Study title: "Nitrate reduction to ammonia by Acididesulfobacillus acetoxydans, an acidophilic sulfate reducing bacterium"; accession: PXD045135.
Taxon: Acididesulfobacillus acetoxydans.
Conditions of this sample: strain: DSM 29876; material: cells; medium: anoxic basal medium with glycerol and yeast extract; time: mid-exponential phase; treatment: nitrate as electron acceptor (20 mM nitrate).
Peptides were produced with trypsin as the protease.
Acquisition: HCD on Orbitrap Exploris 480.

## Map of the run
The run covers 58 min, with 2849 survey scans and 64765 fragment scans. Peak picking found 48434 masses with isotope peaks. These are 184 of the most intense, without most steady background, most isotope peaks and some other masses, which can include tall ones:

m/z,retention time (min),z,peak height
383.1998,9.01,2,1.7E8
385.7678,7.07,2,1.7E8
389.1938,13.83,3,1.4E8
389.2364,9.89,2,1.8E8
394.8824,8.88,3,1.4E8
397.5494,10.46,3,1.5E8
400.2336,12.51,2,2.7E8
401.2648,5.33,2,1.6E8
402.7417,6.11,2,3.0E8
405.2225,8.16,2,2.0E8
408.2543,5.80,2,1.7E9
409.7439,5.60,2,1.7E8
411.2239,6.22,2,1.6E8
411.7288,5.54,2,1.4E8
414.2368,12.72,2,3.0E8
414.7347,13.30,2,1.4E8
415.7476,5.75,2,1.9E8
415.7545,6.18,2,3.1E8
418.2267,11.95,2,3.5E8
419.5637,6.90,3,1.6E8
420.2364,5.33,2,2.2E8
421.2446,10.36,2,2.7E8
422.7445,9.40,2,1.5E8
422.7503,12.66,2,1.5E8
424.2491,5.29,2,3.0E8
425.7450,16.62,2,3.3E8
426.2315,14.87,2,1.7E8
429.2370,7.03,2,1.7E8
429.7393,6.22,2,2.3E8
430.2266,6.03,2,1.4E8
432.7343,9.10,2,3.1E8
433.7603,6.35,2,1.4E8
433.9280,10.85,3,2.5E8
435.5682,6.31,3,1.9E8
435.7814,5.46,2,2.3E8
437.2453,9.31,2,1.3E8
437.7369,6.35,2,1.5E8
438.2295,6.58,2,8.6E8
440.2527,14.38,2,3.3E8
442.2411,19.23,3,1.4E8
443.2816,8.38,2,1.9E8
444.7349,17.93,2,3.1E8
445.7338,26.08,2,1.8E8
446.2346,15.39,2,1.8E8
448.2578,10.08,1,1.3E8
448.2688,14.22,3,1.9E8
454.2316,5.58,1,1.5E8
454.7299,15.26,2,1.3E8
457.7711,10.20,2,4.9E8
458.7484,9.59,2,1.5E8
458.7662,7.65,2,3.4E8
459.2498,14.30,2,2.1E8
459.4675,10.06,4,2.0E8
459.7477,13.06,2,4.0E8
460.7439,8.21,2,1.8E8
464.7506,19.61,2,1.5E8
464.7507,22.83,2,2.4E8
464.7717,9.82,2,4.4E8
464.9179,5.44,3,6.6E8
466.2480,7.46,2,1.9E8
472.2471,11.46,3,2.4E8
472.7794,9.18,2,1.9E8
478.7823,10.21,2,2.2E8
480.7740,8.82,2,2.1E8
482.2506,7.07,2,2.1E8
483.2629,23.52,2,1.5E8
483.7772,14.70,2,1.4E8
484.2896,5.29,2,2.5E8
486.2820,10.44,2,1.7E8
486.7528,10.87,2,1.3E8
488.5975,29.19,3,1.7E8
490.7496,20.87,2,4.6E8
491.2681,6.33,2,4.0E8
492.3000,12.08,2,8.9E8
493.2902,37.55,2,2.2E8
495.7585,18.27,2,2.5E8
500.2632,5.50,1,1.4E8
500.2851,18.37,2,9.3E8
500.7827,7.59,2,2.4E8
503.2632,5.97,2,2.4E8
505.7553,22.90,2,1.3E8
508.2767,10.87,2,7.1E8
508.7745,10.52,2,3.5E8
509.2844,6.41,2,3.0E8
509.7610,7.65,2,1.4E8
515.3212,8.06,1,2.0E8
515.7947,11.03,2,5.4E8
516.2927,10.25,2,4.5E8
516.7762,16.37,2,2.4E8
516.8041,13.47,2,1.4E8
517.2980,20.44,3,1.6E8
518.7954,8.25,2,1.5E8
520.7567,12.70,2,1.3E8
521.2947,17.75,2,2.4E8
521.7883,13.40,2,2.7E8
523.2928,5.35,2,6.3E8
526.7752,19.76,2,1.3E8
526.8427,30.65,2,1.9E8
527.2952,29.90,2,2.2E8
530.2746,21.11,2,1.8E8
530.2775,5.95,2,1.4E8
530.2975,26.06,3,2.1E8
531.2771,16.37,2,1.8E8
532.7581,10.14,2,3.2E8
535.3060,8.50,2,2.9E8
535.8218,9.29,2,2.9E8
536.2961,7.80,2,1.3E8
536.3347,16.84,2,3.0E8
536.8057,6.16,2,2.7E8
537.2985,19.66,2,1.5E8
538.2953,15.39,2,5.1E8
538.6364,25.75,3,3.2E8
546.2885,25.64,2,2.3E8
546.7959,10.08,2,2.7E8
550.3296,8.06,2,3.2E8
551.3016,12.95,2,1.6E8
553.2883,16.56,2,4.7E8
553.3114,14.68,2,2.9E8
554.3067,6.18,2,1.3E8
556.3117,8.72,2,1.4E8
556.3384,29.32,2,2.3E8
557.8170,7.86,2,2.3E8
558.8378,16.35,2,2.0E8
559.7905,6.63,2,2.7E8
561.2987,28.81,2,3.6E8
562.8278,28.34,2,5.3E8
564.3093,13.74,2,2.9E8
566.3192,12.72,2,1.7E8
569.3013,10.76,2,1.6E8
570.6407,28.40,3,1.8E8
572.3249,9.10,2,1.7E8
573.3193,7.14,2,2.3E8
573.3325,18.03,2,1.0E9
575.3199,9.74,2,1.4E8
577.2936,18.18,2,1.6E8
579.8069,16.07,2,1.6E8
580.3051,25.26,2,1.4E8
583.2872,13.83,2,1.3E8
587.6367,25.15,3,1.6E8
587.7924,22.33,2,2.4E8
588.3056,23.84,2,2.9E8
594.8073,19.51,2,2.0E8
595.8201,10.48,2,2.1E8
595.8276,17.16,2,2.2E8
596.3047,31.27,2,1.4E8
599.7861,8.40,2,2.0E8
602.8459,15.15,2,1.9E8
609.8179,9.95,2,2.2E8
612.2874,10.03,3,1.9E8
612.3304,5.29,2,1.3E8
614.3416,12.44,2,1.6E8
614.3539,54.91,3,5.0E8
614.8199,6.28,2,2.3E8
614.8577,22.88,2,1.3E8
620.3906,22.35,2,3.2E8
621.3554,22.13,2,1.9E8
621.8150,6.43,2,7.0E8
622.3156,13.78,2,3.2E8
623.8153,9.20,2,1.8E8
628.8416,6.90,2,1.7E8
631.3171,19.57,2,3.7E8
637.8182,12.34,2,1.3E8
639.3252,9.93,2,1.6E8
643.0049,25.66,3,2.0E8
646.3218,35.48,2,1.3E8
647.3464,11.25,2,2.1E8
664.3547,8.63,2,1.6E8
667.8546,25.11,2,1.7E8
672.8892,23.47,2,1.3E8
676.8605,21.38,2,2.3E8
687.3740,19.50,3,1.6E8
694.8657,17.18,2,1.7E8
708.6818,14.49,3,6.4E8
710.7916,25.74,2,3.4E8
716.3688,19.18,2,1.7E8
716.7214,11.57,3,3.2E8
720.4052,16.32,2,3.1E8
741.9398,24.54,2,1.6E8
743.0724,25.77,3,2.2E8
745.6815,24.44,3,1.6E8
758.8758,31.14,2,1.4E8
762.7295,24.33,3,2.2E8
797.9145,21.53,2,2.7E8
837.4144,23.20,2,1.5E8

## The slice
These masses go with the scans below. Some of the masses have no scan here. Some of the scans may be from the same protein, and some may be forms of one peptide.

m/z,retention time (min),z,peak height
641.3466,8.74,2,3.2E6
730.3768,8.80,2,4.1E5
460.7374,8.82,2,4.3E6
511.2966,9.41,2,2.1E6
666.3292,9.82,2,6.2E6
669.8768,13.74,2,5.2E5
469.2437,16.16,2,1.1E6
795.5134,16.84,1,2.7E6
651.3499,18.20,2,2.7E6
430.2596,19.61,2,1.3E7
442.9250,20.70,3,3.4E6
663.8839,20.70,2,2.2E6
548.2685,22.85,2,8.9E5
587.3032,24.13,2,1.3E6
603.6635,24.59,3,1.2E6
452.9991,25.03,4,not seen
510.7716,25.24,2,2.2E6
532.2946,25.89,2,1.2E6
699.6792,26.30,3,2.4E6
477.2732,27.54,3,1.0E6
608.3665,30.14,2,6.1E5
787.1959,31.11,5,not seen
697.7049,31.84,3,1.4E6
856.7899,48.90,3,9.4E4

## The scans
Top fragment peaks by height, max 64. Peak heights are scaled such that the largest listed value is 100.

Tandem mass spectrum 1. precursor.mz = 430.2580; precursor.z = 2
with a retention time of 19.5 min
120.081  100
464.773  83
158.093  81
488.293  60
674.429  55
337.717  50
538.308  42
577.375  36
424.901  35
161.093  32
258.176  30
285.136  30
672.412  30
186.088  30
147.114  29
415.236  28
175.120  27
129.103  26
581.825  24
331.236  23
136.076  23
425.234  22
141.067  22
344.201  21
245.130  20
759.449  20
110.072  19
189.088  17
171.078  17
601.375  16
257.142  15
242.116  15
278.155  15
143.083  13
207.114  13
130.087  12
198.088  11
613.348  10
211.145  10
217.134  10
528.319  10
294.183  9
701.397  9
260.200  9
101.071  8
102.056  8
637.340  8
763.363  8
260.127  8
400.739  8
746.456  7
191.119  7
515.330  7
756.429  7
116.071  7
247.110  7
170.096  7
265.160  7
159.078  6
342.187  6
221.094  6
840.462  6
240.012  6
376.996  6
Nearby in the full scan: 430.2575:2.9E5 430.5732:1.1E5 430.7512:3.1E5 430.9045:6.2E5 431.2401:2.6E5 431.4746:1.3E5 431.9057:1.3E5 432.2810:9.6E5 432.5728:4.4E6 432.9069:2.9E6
What each peak is:
| m/z | ion |
|---|---|
| 120.081 | imm. F |
| 129.103 | y1-H2O |
| 130.087 | y1-NH3 |
| 147.114 | y1 |
| 158.093 | a2 |
| 186.088 | b2 |
| 260.200 | y2 |
| 331.236 | y3 |
| 337.717 | y6(2+) |
| 344.201 | PFV internal |
| 415.236 | APFV internal |
| 528.319 | PFVAL internal |
| 577.375 | y5 |
| 674.429 | y6 |
Likeliest peptide: NAPFVALK
Confidence in the match: almost certain
Close rivals: none found
From: Glucose-1-phosphate adenylyltransferase (DEACI_0809, A0A8S0WHL3)

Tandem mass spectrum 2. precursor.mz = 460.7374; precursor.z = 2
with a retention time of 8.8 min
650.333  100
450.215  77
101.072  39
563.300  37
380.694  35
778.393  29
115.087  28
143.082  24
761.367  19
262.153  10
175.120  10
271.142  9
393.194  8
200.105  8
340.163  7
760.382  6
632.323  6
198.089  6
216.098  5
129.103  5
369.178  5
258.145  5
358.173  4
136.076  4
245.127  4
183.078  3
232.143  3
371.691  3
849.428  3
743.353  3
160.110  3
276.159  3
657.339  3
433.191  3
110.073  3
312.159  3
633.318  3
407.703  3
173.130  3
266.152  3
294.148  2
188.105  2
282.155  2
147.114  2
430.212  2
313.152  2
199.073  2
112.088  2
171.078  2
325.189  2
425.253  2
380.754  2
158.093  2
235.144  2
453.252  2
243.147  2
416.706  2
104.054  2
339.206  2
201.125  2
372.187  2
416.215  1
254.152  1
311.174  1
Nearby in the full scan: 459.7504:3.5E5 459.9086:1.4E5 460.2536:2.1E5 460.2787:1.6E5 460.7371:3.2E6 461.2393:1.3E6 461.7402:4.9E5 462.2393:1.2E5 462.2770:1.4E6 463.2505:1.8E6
What each peak is:
| m/z | ion |
|---|---|
| 101.072 | imm. Q |
| 104.054 | imm. M |
| 112.088 | imm. R-NH3 |
| 115.087 | a2 |
| 143.082 | b2 |
| 158.093 | y1-NH3 |
| 173.130 | SL-CO internal |
| 175.120 | y1 |
| 188.105 | QS-CO internal |
| 198.089 | QS-H2O internal |
| 200.105 | AQ internal |
| 201.125 | SL internal |
| 216.098 | QS internal |
| 243.147 | a3 |
| 245.127 | y2-NH3 |
| 258.145 | SLG internal |
| 262.153 | y2 |
| 271.142 | b3 |
| 282.155 | y5(2+) |
| 340.163 | b4-H2O |
| 358.173 | b4 |
| 380.694 | y7-H2O(2+) |
| 393.194 | y3 |
| 416.215 | y8-H2O(2+) |
| 416.706 | y8-NH3(2+) |
| 433.191 | y4-NH3 |
| 450.215 | y4 |
| 453.252 | b5-H2O |
| 563.300 | y5 |
| 632.323 | y6-H2O |
| 650.333 | y6 |
| 760.382 | y7-H2O |
| 761.367 | y7-NH3 |
| 778.393 | y7 |
| 849.428 | y8 |
Likeliest peptide: AAQSLGMSR
Confidence in the match: almost certain
Close rivals: none found
From: RNA polymerase sigma factor 54 interaction domain protein (DEACI_1252, A0A8S0W7C9)

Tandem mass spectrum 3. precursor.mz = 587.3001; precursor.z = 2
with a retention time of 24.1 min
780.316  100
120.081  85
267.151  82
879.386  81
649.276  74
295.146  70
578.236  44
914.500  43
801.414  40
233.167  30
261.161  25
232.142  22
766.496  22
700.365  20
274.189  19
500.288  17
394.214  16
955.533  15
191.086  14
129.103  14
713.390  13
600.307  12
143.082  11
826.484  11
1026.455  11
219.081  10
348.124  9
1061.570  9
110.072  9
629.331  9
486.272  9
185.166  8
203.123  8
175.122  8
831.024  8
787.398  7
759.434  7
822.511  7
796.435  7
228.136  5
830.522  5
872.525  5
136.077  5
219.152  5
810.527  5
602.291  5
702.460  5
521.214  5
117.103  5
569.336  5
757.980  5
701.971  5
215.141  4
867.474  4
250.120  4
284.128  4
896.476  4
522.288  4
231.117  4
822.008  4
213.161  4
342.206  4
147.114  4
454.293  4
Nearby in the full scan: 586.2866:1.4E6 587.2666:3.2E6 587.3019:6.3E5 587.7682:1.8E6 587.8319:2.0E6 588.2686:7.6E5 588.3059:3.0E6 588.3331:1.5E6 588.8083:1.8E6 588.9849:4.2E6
What each peak is:
| m/z | ion |
|---|---|
| 175.122 | y1 |
| 191.086 | a2 |
| 219.081 | b2 |
| 274.189 | y2 |
| 348.124 | b3 |
| 486.272 | y4 |
| 600.307 | y5 |
| 713.390 | y6 |
| 826.484 | y7 |
| 955.533 | y8 |
Likeliest peptide: SMELLNPDVR
Confidence in the match: highly likely
Close rivals: none found
From: Glucose-1-phosphate adenylyltransferase (DEACI_0809, A0A8S0WHL3)
Likely interfering peptide: IFLTAEPEVR/2 at m/z 587.83, with b2 261.161, y4 500.288, y5 629.331, y6 700.365, y7 801.414, y8 914.500, y9 1061.570

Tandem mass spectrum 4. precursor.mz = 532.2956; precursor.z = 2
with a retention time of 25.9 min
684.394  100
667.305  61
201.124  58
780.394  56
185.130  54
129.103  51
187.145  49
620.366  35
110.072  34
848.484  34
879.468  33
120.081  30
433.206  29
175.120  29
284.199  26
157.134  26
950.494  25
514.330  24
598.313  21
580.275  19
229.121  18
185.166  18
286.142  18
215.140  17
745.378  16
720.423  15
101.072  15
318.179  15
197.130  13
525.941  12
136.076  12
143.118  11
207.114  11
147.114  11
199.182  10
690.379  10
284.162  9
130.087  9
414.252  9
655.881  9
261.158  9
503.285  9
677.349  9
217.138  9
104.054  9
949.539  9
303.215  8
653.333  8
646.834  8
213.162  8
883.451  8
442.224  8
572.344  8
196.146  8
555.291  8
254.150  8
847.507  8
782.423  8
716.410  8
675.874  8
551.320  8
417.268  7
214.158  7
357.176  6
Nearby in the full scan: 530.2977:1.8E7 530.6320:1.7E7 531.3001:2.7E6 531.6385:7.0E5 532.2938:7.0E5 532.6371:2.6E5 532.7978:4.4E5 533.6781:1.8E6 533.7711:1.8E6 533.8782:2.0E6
What each peak is: no assignments
Likeliest peptide: no reliable match

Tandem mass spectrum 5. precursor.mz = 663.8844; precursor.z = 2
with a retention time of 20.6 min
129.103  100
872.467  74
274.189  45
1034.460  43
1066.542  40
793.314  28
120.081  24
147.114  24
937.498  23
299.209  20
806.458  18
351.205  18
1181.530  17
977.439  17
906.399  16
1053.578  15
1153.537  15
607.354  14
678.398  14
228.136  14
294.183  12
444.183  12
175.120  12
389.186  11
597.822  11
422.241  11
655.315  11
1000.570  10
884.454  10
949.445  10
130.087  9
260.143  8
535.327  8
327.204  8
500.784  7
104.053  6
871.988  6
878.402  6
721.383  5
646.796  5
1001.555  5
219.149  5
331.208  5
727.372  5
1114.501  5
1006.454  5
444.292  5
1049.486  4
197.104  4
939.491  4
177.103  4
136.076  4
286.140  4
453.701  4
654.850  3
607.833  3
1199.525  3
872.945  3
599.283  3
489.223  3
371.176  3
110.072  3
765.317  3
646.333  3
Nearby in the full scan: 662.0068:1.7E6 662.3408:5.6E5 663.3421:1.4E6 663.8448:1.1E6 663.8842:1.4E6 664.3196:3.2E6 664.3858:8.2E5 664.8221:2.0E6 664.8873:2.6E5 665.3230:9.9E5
What each peak is:
| m/z | ion |
|---|---|
| 175.120 | y1 |
| 228.136 | b3 |
| 274.189 | y2 |
| 299.209 | a4 |
| 327.204 | b4 |
| 500.784 | y8(2+) |
| 535.327 | b6-NH3 |
| 599.283 | PTWVD internal |
| 872.467 | y7 |
| 1000.570 | y8 |
| 1053.578 | b10 |
Likeliest peptide: IGGVKPTWVDVR
Confidence in the match: highly likely
Close rivals: none found
From: RNA polymerase sigma factor 54 interaction domain protein (DEACI_1252, A0A8S0W7C9)
Likely interfering peptide: GRDDYGELAGFK/2 at m/z 664.32, with y1 147.114, y2 294.183, y3 351.205, y4 422.241, b4 444.183, b7 793.314, y8 884.454, b8 906.399, b9 977.439, b10 1034.460, b11 1181.530

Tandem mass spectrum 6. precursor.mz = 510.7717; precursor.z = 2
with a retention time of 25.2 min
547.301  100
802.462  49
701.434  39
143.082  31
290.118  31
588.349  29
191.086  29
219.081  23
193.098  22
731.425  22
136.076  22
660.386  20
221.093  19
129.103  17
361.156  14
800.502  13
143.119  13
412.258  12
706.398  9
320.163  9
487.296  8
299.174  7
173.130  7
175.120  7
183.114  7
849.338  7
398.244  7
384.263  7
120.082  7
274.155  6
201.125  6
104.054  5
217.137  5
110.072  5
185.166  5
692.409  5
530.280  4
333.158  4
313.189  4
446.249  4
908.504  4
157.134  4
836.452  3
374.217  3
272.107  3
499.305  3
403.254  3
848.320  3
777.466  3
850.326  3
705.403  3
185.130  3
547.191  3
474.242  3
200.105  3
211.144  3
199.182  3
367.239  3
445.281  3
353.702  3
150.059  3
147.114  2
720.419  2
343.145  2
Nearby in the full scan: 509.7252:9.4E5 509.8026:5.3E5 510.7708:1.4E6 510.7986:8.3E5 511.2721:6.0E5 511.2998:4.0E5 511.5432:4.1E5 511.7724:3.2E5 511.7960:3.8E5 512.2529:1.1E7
What each peak is:
| m/z | ion |
|---|---|
| 104.054 | imm. M |
| 120.082 | imm. F |
| 143.082 | AA internal |
| 157.134 | AL-CO internal |
| 175.120 | y1 |
| 185.130 | AL internal |
| 191.086 | a2 |
| 211.144 | LP internal |
| 219.081 | b2 |
| 272.107 | b3-H2O |
| 274.155 | y5(2+) |
| 290.118 | b3 |
| 333.158 | a4 |
| 343.145 | b4-H2O |
| 361.156 | b4 |
| 446.249 | a5 |
| 474.242 | b5 |
| 530.280 | y5-NH3 |
| 547.301 | y5 |
| 660.386 | y6 |
| 731.425 | y7 |
| 802.462 | y8 |
Likeliest peptide: SMAALPFAGR
Confidence in the match: almost certain
Close rivals: none found
From: Glucose-1-phosphate adenylyltransferase (DEACI_0809, A0A8S0WHL3)
Likely interfering peptide: GYVLTLQAR/2 at m/z 510.80, with b2 221.093, b3 320.163, y3 374.217, y5 588.349, y6 701.434, y7 800.502

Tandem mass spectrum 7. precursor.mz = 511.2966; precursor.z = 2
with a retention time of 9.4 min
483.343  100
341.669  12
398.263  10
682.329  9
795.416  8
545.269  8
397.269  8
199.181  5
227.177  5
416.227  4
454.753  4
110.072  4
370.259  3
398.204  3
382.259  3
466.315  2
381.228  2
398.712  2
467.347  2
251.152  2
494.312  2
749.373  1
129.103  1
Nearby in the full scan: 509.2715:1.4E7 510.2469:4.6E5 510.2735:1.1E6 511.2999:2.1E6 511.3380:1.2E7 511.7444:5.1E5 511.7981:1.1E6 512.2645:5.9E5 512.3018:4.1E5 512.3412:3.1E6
What each peak is:
| m/z | ion |
|---|---|
| 110.072 | imm. H |
| 199.181 | a2 |
| 227.177 | b2 |
| 341.669 | y6(2+) |
| 416.227 | y4 |
| 454.753 | y8(2+) |
| 545.269 | y5 |
| 682.329 | y6 |
| 795.416 | y7 |
Likeliest peptide: ILLHEGSPR
Confidence in the match: almost certain
Close rivals: none found
From: 4Fe-4S ferredoxin iron-sulfur binding domain protein (DEACI_2581, A0A8S0WZM8)

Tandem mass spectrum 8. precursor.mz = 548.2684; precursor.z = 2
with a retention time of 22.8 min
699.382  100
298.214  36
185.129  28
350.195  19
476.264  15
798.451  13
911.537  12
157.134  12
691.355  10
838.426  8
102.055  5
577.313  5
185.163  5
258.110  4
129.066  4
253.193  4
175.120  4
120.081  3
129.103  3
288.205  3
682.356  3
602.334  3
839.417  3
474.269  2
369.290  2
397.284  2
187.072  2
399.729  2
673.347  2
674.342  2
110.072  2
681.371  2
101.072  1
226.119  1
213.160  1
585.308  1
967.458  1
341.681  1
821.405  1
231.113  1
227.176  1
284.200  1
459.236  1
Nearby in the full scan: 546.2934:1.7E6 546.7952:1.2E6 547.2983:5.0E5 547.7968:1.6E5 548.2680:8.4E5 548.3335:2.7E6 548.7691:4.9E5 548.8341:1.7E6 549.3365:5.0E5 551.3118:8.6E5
What each peak is:
| m/z | ion |
|---|---|
| 101.072 | a2 |
| 102.055 | imm. E |
| 120.081 | imm. F |
| 129.066 | b2 |
| 175.120 | y1 |
| 258.110 | b3 |
| 459.236 | y4-NH3 |
| 476.264 | y4 |
| 577.313 | y5 |
| 673.347 | y6-H2O |
| 691.355 | y6 |
| 821.405 | y7-NH3 |
| 838.426 | y7 |
Likeliest peptide: AGEFNTPFGR
Confidence in the match: almost certain
Close rivals: none found
From: Site-specific DNA-methyltransferase (adenine-specific) (DEACI_0896, A0A8S0WLY5)
Likely interfering peptide: ALLVPQGELR/2 at m/z 548.33, with b2 185.129, y2 288.205, b3 298.214, b4 397.284, y4 474.269, y5 602.334, y6 699.382, y7 798.451, y8 911.537

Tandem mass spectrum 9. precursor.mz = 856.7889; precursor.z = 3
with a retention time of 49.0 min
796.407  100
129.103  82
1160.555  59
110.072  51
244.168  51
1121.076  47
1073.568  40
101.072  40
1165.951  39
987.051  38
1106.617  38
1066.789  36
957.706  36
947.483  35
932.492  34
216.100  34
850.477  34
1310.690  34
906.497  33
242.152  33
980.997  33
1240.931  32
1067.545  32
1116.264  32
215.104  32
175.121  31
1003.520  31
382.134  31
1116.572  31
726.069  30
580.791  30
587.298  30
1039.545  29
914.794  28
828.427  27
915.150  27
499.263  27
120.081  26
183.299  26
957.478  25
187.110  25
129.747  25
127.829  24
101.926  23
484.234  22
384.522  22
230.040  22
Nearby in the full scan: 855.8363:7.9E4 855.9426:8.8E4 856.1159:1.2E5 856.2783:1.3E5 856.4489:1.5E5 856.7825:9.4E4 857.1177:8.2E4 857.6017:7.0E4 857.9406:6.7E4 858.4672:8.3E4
What each peak is: no assignments
Likeliest peptide: no reliable match

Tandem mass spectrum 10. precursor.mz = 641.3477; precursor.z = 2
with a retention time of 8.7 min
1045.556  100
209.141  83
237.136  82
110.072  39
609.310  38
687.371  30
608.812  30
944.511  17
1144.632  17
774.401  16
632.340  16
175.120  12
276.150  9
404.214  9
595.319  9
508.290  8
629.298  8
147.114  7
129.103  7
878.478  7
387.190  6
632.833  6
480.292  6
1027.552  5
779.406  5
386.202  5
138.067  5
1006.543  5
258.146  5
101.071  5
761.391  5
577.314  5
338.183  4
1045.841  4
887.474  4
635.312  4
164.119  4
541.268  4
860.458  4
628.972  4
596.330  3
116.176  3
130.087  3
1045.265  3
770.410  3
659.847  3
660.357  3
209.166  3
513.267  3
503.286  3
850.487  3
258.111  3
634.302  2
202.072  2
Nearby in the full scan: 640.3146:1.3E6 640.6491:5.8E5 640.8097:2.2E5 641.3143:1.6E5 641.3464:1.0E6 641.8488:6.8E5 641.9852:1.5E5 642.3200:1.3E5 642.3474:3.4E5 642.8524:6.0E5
What each peak is:
| m/z | ion |
|---|---|
| 101.071 | imm. Q |
| 110.072 | imm. H |
| 129.103 | y1-H2O |
| 130.087 | y1-NH3 |
| 147.114 | y1 |
| 209.141 | a2 |
| 237.136 | b2 |
| 258.111 | QE internal |
| 258.146 | y2-H2O |
| 338.183 | b3 |
| 386.202 | y3-H2O |
| 387.190 | y3-NH3 |
| 404.214 | y3 |
| 480.292 | a5 |
| 503.286 | y4 |
| 508.290 | b5 |
| 541.268 | PSVQE internal |
| 577.314 | b6-H2O |
| 595.319 | b6 |
| 632.340 | parent-H2O(2+) |
| 632.833 | parent-NH3(2+) |
| 687.371 | y6 |
| 761.391 | b8-H2O |
| 774.401 | y7 |
| 779.406 | b8 |
| 850.487 | a9 |
| 860.458 | b9-H2O |
| 878.478 | b9 |
| 887.474 | y8 |
| 944.511 | y9 |
| 1006.543 | b10 |
| 1027.552 | y10-H2O |
| 1045.556 | y10 |
| 1144.632 | y11 |
Likeliest peptide: HVTGLSPSVQEK
Confidence in the match: almost certain
Close rivals: none found
From: RNA polymerase sigma factor 54 interaction domain protein (DEACI_1252, A0A8S0W7C9)

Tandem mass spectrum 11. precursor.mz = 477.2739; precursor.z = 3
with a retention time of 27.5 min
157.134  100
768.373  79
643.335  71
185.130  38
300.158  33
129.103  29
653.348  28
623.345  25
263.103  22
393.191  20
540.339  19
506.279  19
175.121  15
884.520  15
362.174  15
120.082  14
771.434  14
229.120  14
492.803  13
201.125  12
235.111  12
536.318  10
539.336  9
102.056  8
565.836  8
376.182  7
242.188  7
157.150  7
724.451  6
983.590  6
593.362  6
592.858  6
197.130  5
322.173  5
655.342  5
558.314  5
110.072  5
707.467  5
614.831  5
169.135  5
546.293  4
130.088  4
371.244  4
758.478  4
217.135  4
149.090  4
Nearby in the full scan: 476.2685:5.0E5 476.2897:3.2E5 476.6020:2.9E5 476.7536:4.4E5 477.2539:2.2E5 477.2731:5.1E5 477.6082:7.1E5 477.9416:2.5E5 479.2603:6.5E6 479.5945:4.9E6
What each peak is:
| m/z | ion |
|---|---|
| 110.072 | imm. H |
| 120.082 | imm. F |
| 157.134 | a2 |
| 175.121 | y1 |
| 185.130 | b2 |
| 201.125 | LD-CO internal |
| 229.120 | LD internal |
| 235.111 | FS internal |
| 242.188 | LK internal |
| 263.103 | DF internal |
| 300.158 | b3 |
| 322.173 | y5(2+) |
| 362.174 | DFV internal |
| 546.293 | b5 |
| 565.836 | y9(2+) |
| 614.831 | y10-NH3(2+) |
| 623.345 | y10(2+) |
| 643.335 | y5 |
| 771.434 | y6 |
| 884.520 | b8 |
| 983.590 | y8 |
Likeliest peptide: ALDFVLKPFSHR
Confidence in the match: almost certain
Close rivals: none found
From: 4Fe-4S ferredoxin iron-sulfur binding domain protein (DEACI_2581, A0A8S0WZM8)

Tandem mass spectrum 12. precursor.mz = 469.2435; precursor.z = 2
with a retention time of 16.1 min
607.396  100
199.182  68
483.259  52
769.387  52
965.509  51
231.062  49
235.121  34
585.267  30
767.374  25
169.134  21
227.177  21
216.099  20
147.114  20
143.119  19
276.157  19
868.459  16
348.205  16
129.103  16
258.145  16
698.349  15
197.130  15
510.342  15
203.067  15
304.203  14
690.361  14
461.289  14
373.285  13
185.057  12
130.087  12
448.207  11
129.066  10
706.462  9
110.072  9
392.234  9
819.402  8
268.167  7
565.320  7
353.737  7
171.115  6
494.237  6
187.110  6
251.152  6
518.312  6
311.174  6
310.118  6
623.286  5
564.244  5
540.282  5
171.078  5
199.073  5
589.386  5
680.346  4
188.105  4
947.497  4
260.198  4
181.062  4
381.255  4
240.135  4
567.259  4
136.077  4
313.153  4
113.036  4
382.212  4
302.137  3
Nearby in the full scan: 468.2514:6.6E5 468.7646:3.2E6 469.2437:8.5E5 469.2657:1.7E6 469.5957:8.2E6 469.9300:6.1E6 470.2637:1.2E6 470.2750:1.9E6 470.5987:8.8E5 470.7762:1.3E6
What each peak is:
| m/z | ion |
|---|---|
| 136.077 | imm. Y |
| 143.119 | a2 |
| 171.115 | b2 |
| 240.135 | b3-H2O |
| 258.145 | b3 |
| 565.320 | y4 |
| 680.346 | y5 |
| 767.374 | y6 |
Likeliest peptide: AVSDYLNR
Confidence in the match: highly likely
Close rivals: none found
From: Site-specific DNA-methyltransferase (adenine-specific) (DEACI_0896, A0A8S0WLY5)
Likely interfering peptide: DDVPHLLK/2 at m/z 468.76, with y1 147.114, b2 231.062, y2 260.198, y3 373.285, y4 510.342, b5 564.244, y5 607.396

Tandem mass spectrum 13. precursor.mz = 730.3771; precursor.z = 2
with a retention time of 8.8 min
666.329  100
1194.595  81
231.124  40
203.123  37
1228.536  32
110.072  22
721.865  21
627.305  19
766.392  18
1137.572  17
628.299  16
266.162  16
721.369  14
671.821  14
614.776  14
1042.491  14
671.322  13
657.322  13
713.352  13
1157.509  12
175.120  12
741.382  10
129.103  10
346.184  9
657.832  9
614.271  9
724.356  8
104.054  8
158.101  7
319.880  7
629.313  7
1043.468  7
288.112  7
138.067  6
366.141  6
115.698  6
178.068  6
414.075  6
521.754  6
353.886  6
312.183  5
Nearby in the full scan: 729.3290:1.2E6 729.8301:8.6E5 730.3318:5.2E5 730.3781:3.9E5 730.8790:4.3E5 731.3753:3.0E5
What each peak is:
| m/z | ion |
|---|---|
| 110.072 | imm. H |
| 175.120 | y1 |
| 266.162 | b2 |
| 657.322 | y13-H2O(2+) |
| 666.329 | y13(2+) |
| 721.369 | parent-H2O(2+) |
| 721.865 | parent-NH3(2+) |
| 766.392 | y7 |
| 1137.572 | y11 |
| 1194.595 | y12 |
Likeliest peptide: KHGSGNIGTTNAFR
Confidence in the match: highly likely
Close rivals: none found
From: Glycerol-3-phosphate acyltransferase (plsY, A0A8S0XY17)

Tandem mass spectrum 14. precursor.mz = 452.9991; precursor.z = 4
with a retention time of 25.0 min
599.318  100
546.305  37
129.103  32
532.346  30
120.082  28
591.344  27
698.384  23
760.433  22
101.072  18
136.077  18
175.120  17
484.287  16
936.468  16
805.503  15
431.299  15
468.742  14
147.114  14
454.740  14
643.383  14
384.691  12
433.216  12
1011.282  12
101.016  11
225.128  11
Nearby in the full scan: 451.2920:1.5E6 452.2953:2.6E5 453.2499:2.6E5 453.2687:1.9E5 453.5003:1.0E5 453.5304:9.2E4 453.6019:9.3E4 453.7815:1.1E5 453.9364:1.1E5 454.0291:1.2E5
What each peak is:
| m/z | ion |
|---|---|
| 101.072 | imm. Q |
| 120.082 | imm. F |
| 175.120 | y1 |
| 225.128 | b4(2+) |
| 384.691 | b7(2+) |
| 433.216 | b8(2+) |
| 546.305 | y4 |
| 760.433 | y6 |
| 936.468 | b9 |
Likeliest peptide: PTIHFDGPALTIDQKR
Confidence in the match: highly likely
Close rivals: none found
From: Interconverting Keto-and Enol-Groups (DEACI_1327, A0A8S0WMM8)

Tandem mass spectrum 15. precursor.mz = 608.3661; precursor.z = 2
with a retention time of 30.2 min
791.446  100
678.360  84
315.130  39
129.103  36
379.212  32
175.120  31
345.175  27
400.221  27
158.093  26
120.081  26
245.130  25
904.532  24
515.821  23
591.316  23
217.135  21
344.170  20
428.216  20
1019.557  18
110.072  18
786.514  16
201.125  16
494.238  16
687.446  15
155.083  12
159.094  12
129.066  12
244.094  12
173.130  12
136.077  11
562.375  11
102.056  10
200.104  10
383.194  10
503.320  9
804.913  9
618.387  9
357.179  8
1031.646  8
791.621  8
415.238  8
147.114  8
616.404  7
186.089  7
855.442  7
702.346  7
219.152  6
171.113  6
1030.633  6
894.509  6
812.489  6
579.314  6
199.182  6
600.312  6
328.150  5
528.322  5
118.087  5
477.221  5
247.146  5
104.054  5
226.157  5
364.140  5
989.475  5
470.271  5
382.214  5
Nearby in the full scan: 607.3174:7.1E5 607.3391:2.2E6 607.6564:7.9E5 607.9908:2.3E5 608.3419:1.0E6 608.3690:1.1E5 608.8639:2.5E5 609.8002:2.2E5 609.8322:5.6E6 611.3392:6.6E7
Compared with scan 1, the neutral mass is about 356.22 Da heavier. Recurring here: scan 1's b2. Moved by the same mass, divided by the ion's charge: that scan's y1 to 503.320 (y5 here), y2 to 616.404 (y6 here), y3 to 687.446 (y7 here), y6 to 1030.633 (y10 here), y6(2+) to 515.821 (y10(2+) here).
What each peak is:
| m/z | ion |
|---|---|
| 118.087 | y1 |
| 120.081 | imm. F |
| 158.093 | a2 |
| 186.089 | b2 |
| 503.320 | y5 |
| 515.821 | y10(2+) |
| 600.312 | b6 |
| 616.404 | y6 |
| 687.446 | y7 |
| 786.514 | y8 |
| 1030.633 | y10 |
Likeliest peptide: NAPFVALKGSLV
Confidence in the match: highly likely
Close rivals: none found
From: Glucose-1-phosphate adenylyltransferase (DEACI_0809, A0A8S0WHL3)

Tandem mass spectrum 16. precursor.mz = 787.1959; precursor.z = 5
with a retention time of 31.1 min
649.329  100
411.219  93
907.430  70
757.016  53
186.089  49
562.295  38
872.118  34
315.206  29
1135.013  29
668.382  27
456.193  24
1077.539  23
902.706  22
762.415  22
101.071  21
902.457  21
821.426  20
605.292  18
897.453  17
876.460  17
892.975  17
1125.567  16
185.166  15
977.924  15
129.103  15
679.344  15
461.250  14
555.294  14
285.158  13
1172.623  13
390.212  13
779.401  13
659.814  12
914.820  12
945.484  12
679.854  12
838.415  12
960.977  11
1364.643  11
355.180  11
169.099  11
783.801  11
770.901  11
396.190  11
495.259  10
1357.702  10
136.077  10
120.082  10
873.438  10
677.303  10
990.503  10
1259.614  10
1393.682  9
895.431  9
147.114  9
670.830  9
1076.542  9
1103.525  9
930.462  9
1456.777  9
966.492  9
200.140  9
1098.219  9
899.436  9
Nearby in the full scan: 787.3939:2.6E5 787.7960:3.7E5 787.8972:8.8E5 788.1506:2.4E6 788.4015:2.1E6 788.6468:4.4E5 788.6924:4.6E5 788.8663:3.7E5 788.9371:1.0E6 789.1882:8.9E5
What each peak is:
| m/z | ion |
|---|---|
| 101.071 | imm. Q |
| 120.082 | imm. F |
| 129.103 | y1-H2O |
| 136.077 | imm. Y |
| 147.114 | y1 |
| 411.219 | y8(2+) |
| 495.259 | b5 |
| 649.329 | y6-H2O |
| 659.814 | b12(2+) |
| 677.303 | PAQHQD internal |
| 821.426 | y8 |
| 838.415 | y15(2+) |
| 872.118 | y24(3+) |
| 960.977 | y17(2+) |
| 1125.567 | y20(2+) |
Likeliest peptide: TPQPAFPAQHQDPPGLESLMNPRPLFEDPGYRGSGK
Confidence in the match: about even
Close rivals: none found
From: General stress protein 39 (DEACI_1581, A0A8S0XBU5), if the peptide is right
Likely interfering peptide: ANVGAVEDRLNFAVTNLGTESNNLSTAQSR/4 at m/z 787.90, with b2 186.089, b3 285.158, y3 390.212, y4 461.250, y5 562.295, y7 762.415, y8 876.460, y9 990.503, y10 1077.539, y13 1364.643

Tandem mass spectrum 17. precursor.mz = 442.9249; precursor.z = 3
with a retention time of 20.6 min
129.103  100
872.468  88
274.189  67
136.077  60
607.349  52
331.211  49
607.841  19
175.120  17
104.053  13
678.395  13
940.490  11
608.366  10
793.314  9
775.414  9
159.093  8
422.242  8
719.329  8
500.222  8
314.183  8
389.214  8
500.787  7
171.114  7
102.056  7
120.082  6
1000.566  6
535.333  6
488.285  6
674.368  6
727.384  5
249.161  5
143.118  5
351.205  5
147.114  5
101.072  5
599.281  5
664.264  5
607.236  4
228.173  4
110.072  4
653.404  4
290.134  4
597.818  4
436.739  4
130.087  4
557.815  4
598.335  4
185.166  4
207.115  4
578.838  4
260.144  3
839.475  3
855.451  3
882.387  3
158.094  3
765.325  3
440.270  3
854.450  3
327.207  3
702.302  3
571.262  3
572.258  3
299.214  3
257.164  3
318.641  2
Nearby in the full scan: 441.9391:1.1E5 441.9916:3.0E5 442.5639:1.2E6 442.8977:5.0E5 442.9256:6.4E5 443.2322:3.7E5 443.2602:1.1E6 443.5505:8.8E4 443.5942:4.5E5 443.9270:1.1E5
The same neutral mass as scan 5, at another charge and at about the same time. Recurring here: that scan's b4, y1, y2, y7, y8 and y8(2+).
What each peak is:
| m/z | ion |
|---|---|
| 143.118 | a2 |
| 158.094 | y1-NH3 |
| 159.093 | imm. W |
| 171.114 | b2 |
| 175.120 | y1 |
| 228.173 | VK internal |
| 257.164 | y2-NH3 |
| 274.189 | y2 |
| 327.207 | b4 |
| 389.214 | y3 |
| 436.739 | y7(2+) |
| 488.285 | y4 |
| 500.787 | y8(2+) |
| 535.333 | b6-NH3 |
| 578.838 | y10(2+) |
| 598.335 | y11-H2O(2+) |
| 607.349 | y11(2+) |
| 653.404 | b7 |
| 674.368 | y5 |
| 775.414 | y6 |
| 839.475 | b8 |
| 854.450 | y7-H2O |
| 855.451 | y7-NH3 |
| 872.468 | y7 |
| 1000.566 | y8 |
Likeliest peptide: IGGVKPTWVDVR
Confidence in the match: almost certain
Close rivals: none found
From: RNA polymerase sigma factor 54 interaction domain protein (DEACI_1252, A0A8S0W7C9)
Likely interfering peptide: MKEMQAYIGVR/3 at m/z 442.56, with b2 260.144, y3 331.211, y6 678.395, b6 719.329, b7 882.387

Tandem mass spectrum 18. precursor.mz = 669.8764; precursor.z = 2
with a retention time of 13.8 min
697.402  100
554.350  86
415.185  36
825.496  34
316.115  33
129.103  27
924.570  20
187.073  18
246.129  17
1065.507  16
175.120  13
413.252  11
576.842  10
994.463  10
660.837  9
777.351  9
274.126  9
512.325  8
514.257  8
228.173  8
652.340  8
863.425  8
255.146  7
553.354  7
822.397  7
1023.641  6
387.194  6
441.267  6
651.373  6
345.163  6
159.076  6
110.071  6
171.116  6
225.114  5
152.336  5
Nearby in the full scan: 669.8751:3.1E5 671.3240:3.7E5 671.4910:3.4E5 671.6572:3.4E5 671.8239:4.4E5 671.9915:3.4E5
What each peak is:
| m/z | ion |
|---|---|
| 159.076 | a2 |
| 175.120 | y1 |
| 187.073 | b2 |
| 228.173 | VK internal |
| 316.115 | b3 |
| 413.252 | y8(2+) |
| 415.185 | b4 |
| 512.325 | y10(2+) |
| 514.257 | b5 |
| 576.842 | y11(2+) |
| 697.402 | y7 |
| 825.496 | y8 |
| 924.570 | y9 |
| 1023.641 | y10 |
Likeliest peptide: GEEVVKPSLPGAR
Confidence in the match: almost certain
Close rivals: none found
From: 4Fe-4S ferredoxin iron-sulfur binding domain protein (DEACI_2581, A0A8S0WZM8)

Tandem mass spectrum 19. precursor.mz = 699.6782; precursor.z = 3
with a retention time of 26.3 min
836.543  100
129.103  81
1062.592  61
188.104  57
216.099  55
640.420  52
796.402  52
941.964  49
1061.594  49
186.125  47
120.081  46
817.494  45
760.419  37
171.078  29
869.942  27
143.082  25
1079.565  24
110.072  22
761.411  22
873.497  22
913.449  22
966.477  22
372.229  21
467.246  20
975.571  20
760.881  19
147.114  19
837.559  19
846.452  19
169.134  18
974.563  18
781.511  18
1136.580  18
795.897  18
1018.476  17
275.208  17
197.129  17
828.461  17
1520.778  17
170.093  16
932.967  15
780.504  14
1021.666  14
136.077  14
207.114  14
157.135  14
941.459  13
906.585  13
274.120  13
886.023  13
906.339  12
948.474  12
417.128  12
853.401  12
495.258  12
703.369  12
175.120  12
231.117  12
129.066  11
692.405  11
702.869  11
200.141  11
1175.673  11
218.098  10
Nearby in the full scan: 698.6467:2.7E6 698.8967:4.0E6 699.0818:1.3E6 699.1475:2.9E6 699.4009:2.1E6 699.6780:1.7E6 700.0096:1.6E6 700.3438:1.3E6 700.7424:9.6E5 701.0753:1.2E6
What each peak is:
| m/z | ion |
|---|---|
| 120.081 | imm. F |
| 129.103 | y1-H2O |
| 147.114 | y1 |
| 188.104 | a2 |
| 216.099 | b2 |
| 275.208 | y2 |
| 417.128 | ADDD internal |
| 702.869 | y12(2+) |
| 703.369 | y12(2+) iso1 |
| 760.419 | y6 |
| 795.897 | y14(2+) |
| 873.497 | y7 |
| 941.459 | y17(2+) |
| 974.563 | y8 |
| 975.571 | y8 iso1 |
| 1061.594 | y9 |
| 1062.592 | y9 iso1 |
Likeliest peptide: NTGSFADDDISTINELEKK
Confidence in the match: almost certain
Close rivals: none found
From: RNA polymerase sigma factor 54 interaction domain protein (DEACI_1252, A0A8S0W7C9)

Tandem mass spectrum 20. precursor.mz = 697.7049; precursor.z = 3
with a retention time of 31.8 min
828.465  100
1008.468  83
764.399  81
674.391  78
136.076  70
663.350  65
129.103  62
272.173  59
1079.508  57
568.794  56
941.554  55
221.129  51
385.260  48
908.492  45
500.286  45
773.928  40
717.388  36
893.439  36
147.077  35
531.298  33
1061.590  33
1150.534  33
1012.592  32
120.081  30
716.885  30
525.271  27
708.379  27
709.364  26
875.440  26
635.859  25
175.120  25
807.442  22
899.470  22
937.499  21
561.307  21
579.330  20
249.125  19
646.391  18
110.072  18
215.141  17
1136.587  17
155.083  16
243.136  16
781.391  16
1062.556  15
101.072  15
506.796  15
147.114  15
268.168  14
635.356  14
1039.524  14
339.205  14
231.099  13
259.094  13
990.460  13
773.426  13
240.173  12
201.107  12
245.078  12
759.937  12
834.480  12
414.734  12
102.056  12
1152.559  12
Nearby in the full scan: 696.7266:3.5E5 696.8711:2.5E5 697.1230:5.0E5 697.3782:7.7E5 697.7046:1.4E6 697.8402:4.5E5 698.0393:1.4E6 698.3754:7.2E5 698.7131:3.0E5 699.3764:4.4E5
What each peak is:
| m/z | ion |
|---|---|
| 102.056 | imm. E |
| 120.081 | imm. F |
| 136.076 | imm. Y |
| 155.083 | PG internal |
| 175.120 | y1 |
| 231.099 | ET internal |
| 245.078 | DE internal |
| 268.168 | LPG internal |
| 272.173 | y2 |
| 339.205 | b3-H2O |
| 385.260 | y3 |
| 414.734 | b8(2+) |
| 500.286 | y4 |
| 506.796 | b10(2+) |
| 525.271 | PGLAAD internal |
| 561.307 | b5 |
| 663.350 | y5 |
| 674.391 | b6 |
| 764.399 | y6 |
| 828.465 | b8 |
| 875.440 | y7-H2O |
| 893.439 | y7 |
| 941.554 | b9 |
| 990.460 | y8-H2O |
| 1008.468 | y8 |
| 1012.592 | b10 |
| 1079.508 | y9 |
| 1150.534 | y10 |
Likeliest peptide: KVEGFLPGLAADETYDIPR
Confidence in the match: almost certain
Close rivals: none found
From: 4Fe-4S ferredoxin iron-sulfur binding domain protein (DEACI_2581, A0A8S0WZM8)

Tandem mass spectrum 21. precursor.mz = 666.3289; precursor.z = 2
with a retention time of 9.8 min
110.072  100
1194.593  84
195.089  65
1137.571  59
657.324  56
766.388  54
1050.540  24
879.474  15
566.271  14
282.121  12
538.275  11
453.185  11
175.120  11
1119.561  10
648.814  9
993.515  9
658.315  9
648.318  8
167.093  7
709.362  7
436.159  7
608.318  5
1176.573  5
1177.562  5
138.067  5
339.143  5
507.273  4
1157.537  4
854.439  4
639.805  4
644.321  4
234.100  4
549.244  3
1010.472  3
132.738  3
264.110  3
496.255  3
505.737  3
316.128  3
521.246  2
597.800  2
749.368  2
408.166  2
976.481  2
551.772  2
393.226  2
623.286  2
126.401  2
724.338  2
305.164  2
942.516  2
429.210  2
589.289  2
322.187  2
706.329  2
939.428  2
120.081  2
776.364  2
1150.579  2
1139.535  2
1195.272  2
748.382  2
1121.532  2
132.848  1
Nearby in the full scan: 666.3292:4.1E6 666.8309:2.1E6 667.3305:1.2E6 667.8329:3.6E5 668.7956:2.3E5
Compared with scan 13, this peptide measures about 128.10 Da lighter. Shared peaks include scan 13's y1, y7, y11 and y12.
What each peak is:
| m/z | ion |
|---|---|
| 110.072 | imm. H |
| 120.081 | imm. F |
| 167.093 | a2 |
| 175.120 | y1 |
| 195.089 | b2 |
| 264.110 | b3-H2O |
| 282.121 | b3 |
| 305.164 | y2-NH3 |
| 316.128 | GSGN internal |
| 322.187 | y2 |
| 339.143 | b4 |
| 393.226 | y3 |
| 436.159 | b5-NH3 |
| 453.185 | b5 |
| 505.737 | b11(2+) |
| 507.273 | y4 |
| 538.275 | a6 |
| 549.244 | b6-NH3 |
| 566.271 | b6 |
| 589.289 | y12-NH3(2+) |
| 597.800 | y12(2+) |
| 608.318 | y5 |
| 623.286 | b7 |
| 657.324 | parent-H2O(2+) |
| 706.329 | b8-H2O |
| 709.362 | y6 |
| 724.338 | b8 |
| 748.382 | y7-H2O |
| 749.368 | y7-NH3 |
| 766.388 | y7 |
| 879.474 | y8 |
| 939.428 | b10 |
| 976.481 | y9-NH3 |
| 993.515 | y9 |
| 1010.472 | b11 |
| 1050.540 | y10 |
| 1119.561 | y11-H2O |
| 1137.571 | y11 |
| 1139.535 | b12-H2O |
| 1157.537 | b12 |
| 1176.573 | y12-H2O |
| 1177.562 | y12-NH3 |
| 1194.593 | y12 |
Likeliest peptide: HGSGNIGTTNAFR
Confidence in the match: almost certain
Close rivals: none found
From: Glycerol-3-phosphate acyltransferase (plsY, A0A8S0XY17)

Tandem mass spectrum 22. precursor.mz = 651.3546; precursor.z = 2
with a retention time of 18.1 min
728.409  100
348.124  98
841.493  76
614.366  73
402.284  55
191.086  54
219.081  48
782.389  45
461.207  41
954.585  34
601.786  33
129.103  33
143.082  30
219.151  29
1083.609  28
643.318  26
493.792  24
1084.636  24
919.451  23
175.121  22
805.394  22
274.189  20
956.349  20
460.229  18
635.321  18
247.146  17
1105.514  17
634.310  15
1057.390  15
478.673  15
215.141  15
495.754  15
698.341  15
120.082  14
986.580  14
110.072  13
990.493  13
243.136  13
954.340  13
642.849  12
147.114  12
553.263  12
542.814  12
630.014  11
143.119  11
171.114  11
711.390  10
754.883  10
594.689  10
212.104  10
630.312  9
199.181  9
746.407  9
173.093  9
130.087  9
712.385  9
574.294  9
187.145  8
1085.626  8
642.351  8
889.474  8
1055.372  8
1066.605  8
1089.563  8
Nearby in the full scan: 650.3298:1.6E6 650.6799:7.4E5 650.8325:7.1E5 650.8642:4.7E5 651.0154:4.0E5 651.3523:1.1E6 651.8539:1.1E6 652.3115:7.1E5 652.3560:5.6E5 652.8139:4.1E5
Against scan 3, this peptide measures about 128.11 Da heavier. Recurring here: that scan's b2 and b3. Moved by the same mass: scan 3's y5 to 728.409 (y6 here), y6 to 841.493 (y7 here), y7 to 954.585 (y8 here).
What each peak is:
| m/z | ion |
|---|---|
| 129.103 | y1-H2O |
| 130.087 | y1-NH3 |
| 147.114 | y1 |
| 191.086 | a2 |
| 212.104 | NP internal |
| 215.141 | EL-CO internal |
| 219.081 | b2 |
| 243.136 | EL internal |
| 348.124 | b3 |
| 402.284 | y3 |
| 461.207 | b4 |
| 574.294 | b5 |
| 614.366 | y5 |
| 642.351 | parent-H2O(2+) |
| 642.849 | parent-H2O(2+) iso1 |
| 728.409 | y6 |
| 841.493 | y7 |
| 954.585 | y8 |
Likeliest peptide: SMELLNPDVRK
Confidence in the match: almost certain
Close rivals: none found
From: Glucose-1-phosphate adenylyltransferase (DEACI_0809, A0A8S0WHL3)
Likely interfering peptide: TPDAHFMTEVR/2 at m/z 652.31, with y1 175.121, y2 274.189, y5 635.321, y6 782.389, y7 919.451, y8 990.493, y9 1105.514

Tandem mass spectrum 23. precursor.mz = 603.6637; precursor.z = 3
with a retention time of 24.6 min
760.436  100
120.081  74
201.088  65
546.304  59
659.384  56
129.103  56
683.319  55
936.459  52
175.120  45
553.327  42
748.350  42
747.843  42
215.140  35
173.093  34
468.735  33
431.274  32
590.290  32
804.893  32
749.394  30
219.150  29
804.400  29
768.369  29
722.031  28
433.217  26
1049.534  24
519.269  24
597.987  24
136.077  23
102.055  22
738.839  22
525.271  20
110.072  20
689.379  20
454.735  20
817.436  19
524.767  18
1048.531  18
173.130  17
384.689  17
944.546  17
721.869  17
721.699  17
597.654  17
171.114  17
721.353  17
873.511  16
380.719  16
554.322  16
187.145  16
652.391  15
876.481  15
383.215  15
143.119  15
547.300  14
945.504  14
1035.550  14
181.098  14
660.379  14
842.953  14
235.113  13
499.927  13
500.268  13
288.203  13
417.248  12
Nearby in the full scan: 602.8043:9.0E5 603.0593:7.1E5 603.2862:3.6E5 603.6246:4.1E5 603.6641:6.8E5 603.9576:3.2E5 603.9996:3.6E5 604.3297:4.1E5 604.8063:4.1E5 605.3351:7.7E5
Same neutral mass as scan 14, at another charge and at about the same time. Recurring here: scan 14's b7(2+), b8(2+), b9, y1, y4 and y6.
What each peak is:
| m/z | ion |
|---|---|
| 110.072 | imm. H |
| 120.081 | imm. F |
| 171.114 | a2 |
| 175.120 | y1 |
| 181.098 | b2-H2O |
| 187.145 | TI-CO internal |
| 215.140 | TI internal |
| 380.719 | y6(2+) |
| 384.689 | b7(2+) |
| 431.274 | y3 |
| 433.217 | b8(2+) |
| 468.735 | b9(2+) |
| 525.271 | b10(2+) |
| 546.304 | y4 |
| 597.654 | parent-H2O(3+) |
| 597.987 | parent-NH3(3+) |
| 659.384 | y5 |
| 749.394 | y13(2+) |
| 760.436 | y6 |
| 768.369 | b7 |
| 873.511 | y7 |
| 936.459 | b9 |
| 944.546 | y8 |
| 1049.534 | b10 |
Likeliest peptide: PTIHFDGPALTIDQKR
Confidence in the match: almost certain
Close rivals: none found
From: Interconverting Keto-and Enol-Groups (DEACI_1327, A0A8S0WMM8)
Likely interfering peptide: AEIEGEMGDSHVGLHAR/3 at m/z 603.29, with b2 201.088, y3 383.215, y6 652.391, y8 876.481, y10 1048.531

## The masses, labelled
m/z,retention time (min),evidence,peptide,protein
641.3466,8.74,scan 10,HVTGLSPSVQEK,RNA polymerase sigma factor 54 interaction domain protein (A0A8S0W7C9)
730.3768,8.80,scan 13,KHGSGNIGTTNAFR,plsY
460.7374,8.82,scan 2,AAQSLGMSR,RNA polymerase sigma factor 54 interaction domain protein (A0A8S0W7C9)
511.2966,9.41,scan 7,ILLHEGSPR,4Fe-4S ferredoxin iron-sulfur binding domain protein (A0A8S0WZM8)
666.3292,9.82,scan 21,HGSGNIGTTNAFR,plsY
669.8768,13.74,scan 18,GEEVVKPSLPGAR,4Fe-4S ferredoxin iron-sulfur binding domain protein (A0A8S0WZM8)
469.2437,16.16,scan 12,AVSDYLNR,Site-specific DNA-methyltransferase (adenine-specific) (A0A8S0WLY5)
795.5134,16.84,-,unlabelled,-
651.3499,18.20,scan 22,SMELLNPDVRK,Glucose-1-phosphate adenylyltransferase (A0A8S0WHL3)
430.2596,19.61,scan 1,NAPFVALK,Glucose-1-phosphate adenylyltransferase (A0A8S0WHL3)
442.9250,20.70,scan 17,IGGVKPTWVDVR,RNA polymerase sigma factor 54 interaction domain protein (A0A8S0W7C9)
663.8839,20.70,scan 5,IGGVKPTWVDVR,RNA polymerase sigma factor 54 interaction domain protein (A0A8S0W7C9)
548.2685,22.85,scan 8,AGEFNTPFGR,Site-specific DNA-methyltransferase (adenine-specific) (A0A8S0WLY5)
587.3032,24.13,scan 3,SMELLNPDVR,Glucose-1-phosphate adenylyltransferase (A0A8S0WHL3)
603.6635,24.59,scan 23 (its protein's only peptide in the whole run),PTIHFDGPALTIDQKR,Interconverting Keto-and Enol-Groups (A0A8S0WMM8) (rests on one peptide)
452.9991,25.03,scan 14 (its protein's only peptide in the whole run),PTIHFDGPALTIDQKR,Interconverting Keto-and Enol-Groups (A0A8S0WMM8) (rests on one peptide)
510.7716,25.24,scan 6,SMAALPFAGR,Glucose-1-phosphate adenylyltransferase (A0A8S0WHL3)
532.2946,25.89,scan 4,unlabelled,-
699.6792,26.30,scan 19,NTGSFADDDISTINELEKK,RNA polymerase sigma factor 54 interaction domain protein (A0A8S0W7C9)
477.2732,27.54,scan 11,ALDFVLKPFSHR,4Fe-4S ferredoxin iron-sulfur binding domain protein (A0A8S0WZM8)
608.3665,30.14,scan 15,NAPFVALKGSLV,Glucose-1-phosphate adenylyltransferase (A0A8S0WHL3)
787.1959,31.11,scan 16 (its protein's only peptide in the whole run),TPQPAFPAQHQDPPGLESLMNPRPLFEDPGYRGSGK (uncertain),"General stress protein 39 (A0A8S0XBU5), if the peptide is right (rests on one peptide)"
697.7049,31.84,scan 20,KVEGFLPGLAADETYDIPR,4Fe-4S ferredoxin iron-sulfur binding domain protein (A0A8S0WZM8)
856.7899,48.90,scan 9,unlabelled,-

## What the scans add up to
- Scans 1, 3, 6, 15 and 22: 5 peptides of Glucose-1-phosphate adenylyltransferase (DEACI_0809, A0A8S0WHL3). These scans cover residues 25-34, 263-273 and 371-382 of its 382 residues.
- Scans 2, 5, 10, 17 and 19: 4 peptides of RNA polymerase sigma factor 54 interaction domain protein (DEACI_1252, A0A8S0W7C9). These scans cover residues 419-430, 491-502, 547-565 and 584-592 of its 618 residues.
- Scans 7, 11, 18 and 20: 4 peptides of 4Fe-4S ferredoxin iron-sulfur binding domain protein (DEACI_2581, A0A8S0WZM8). These scans cover residues 163-175, 190-208, 283-294 and 300-308 of its 347 residues.
- Scans 8 and 12: 2 peptides of Site-specific DNA-methyltransferase (adenine-specific) (DEACI_0896, A0A8S0WLY5). These scans cover residues 143-152 and 166-173 of its 293 residues.
- Scans 13 and 21: 2 peptides of Glycerol-3-phosphate acyltransferase (plsY, A0A8S0XY17). These scans cover residues 32-45 of its 196 residues.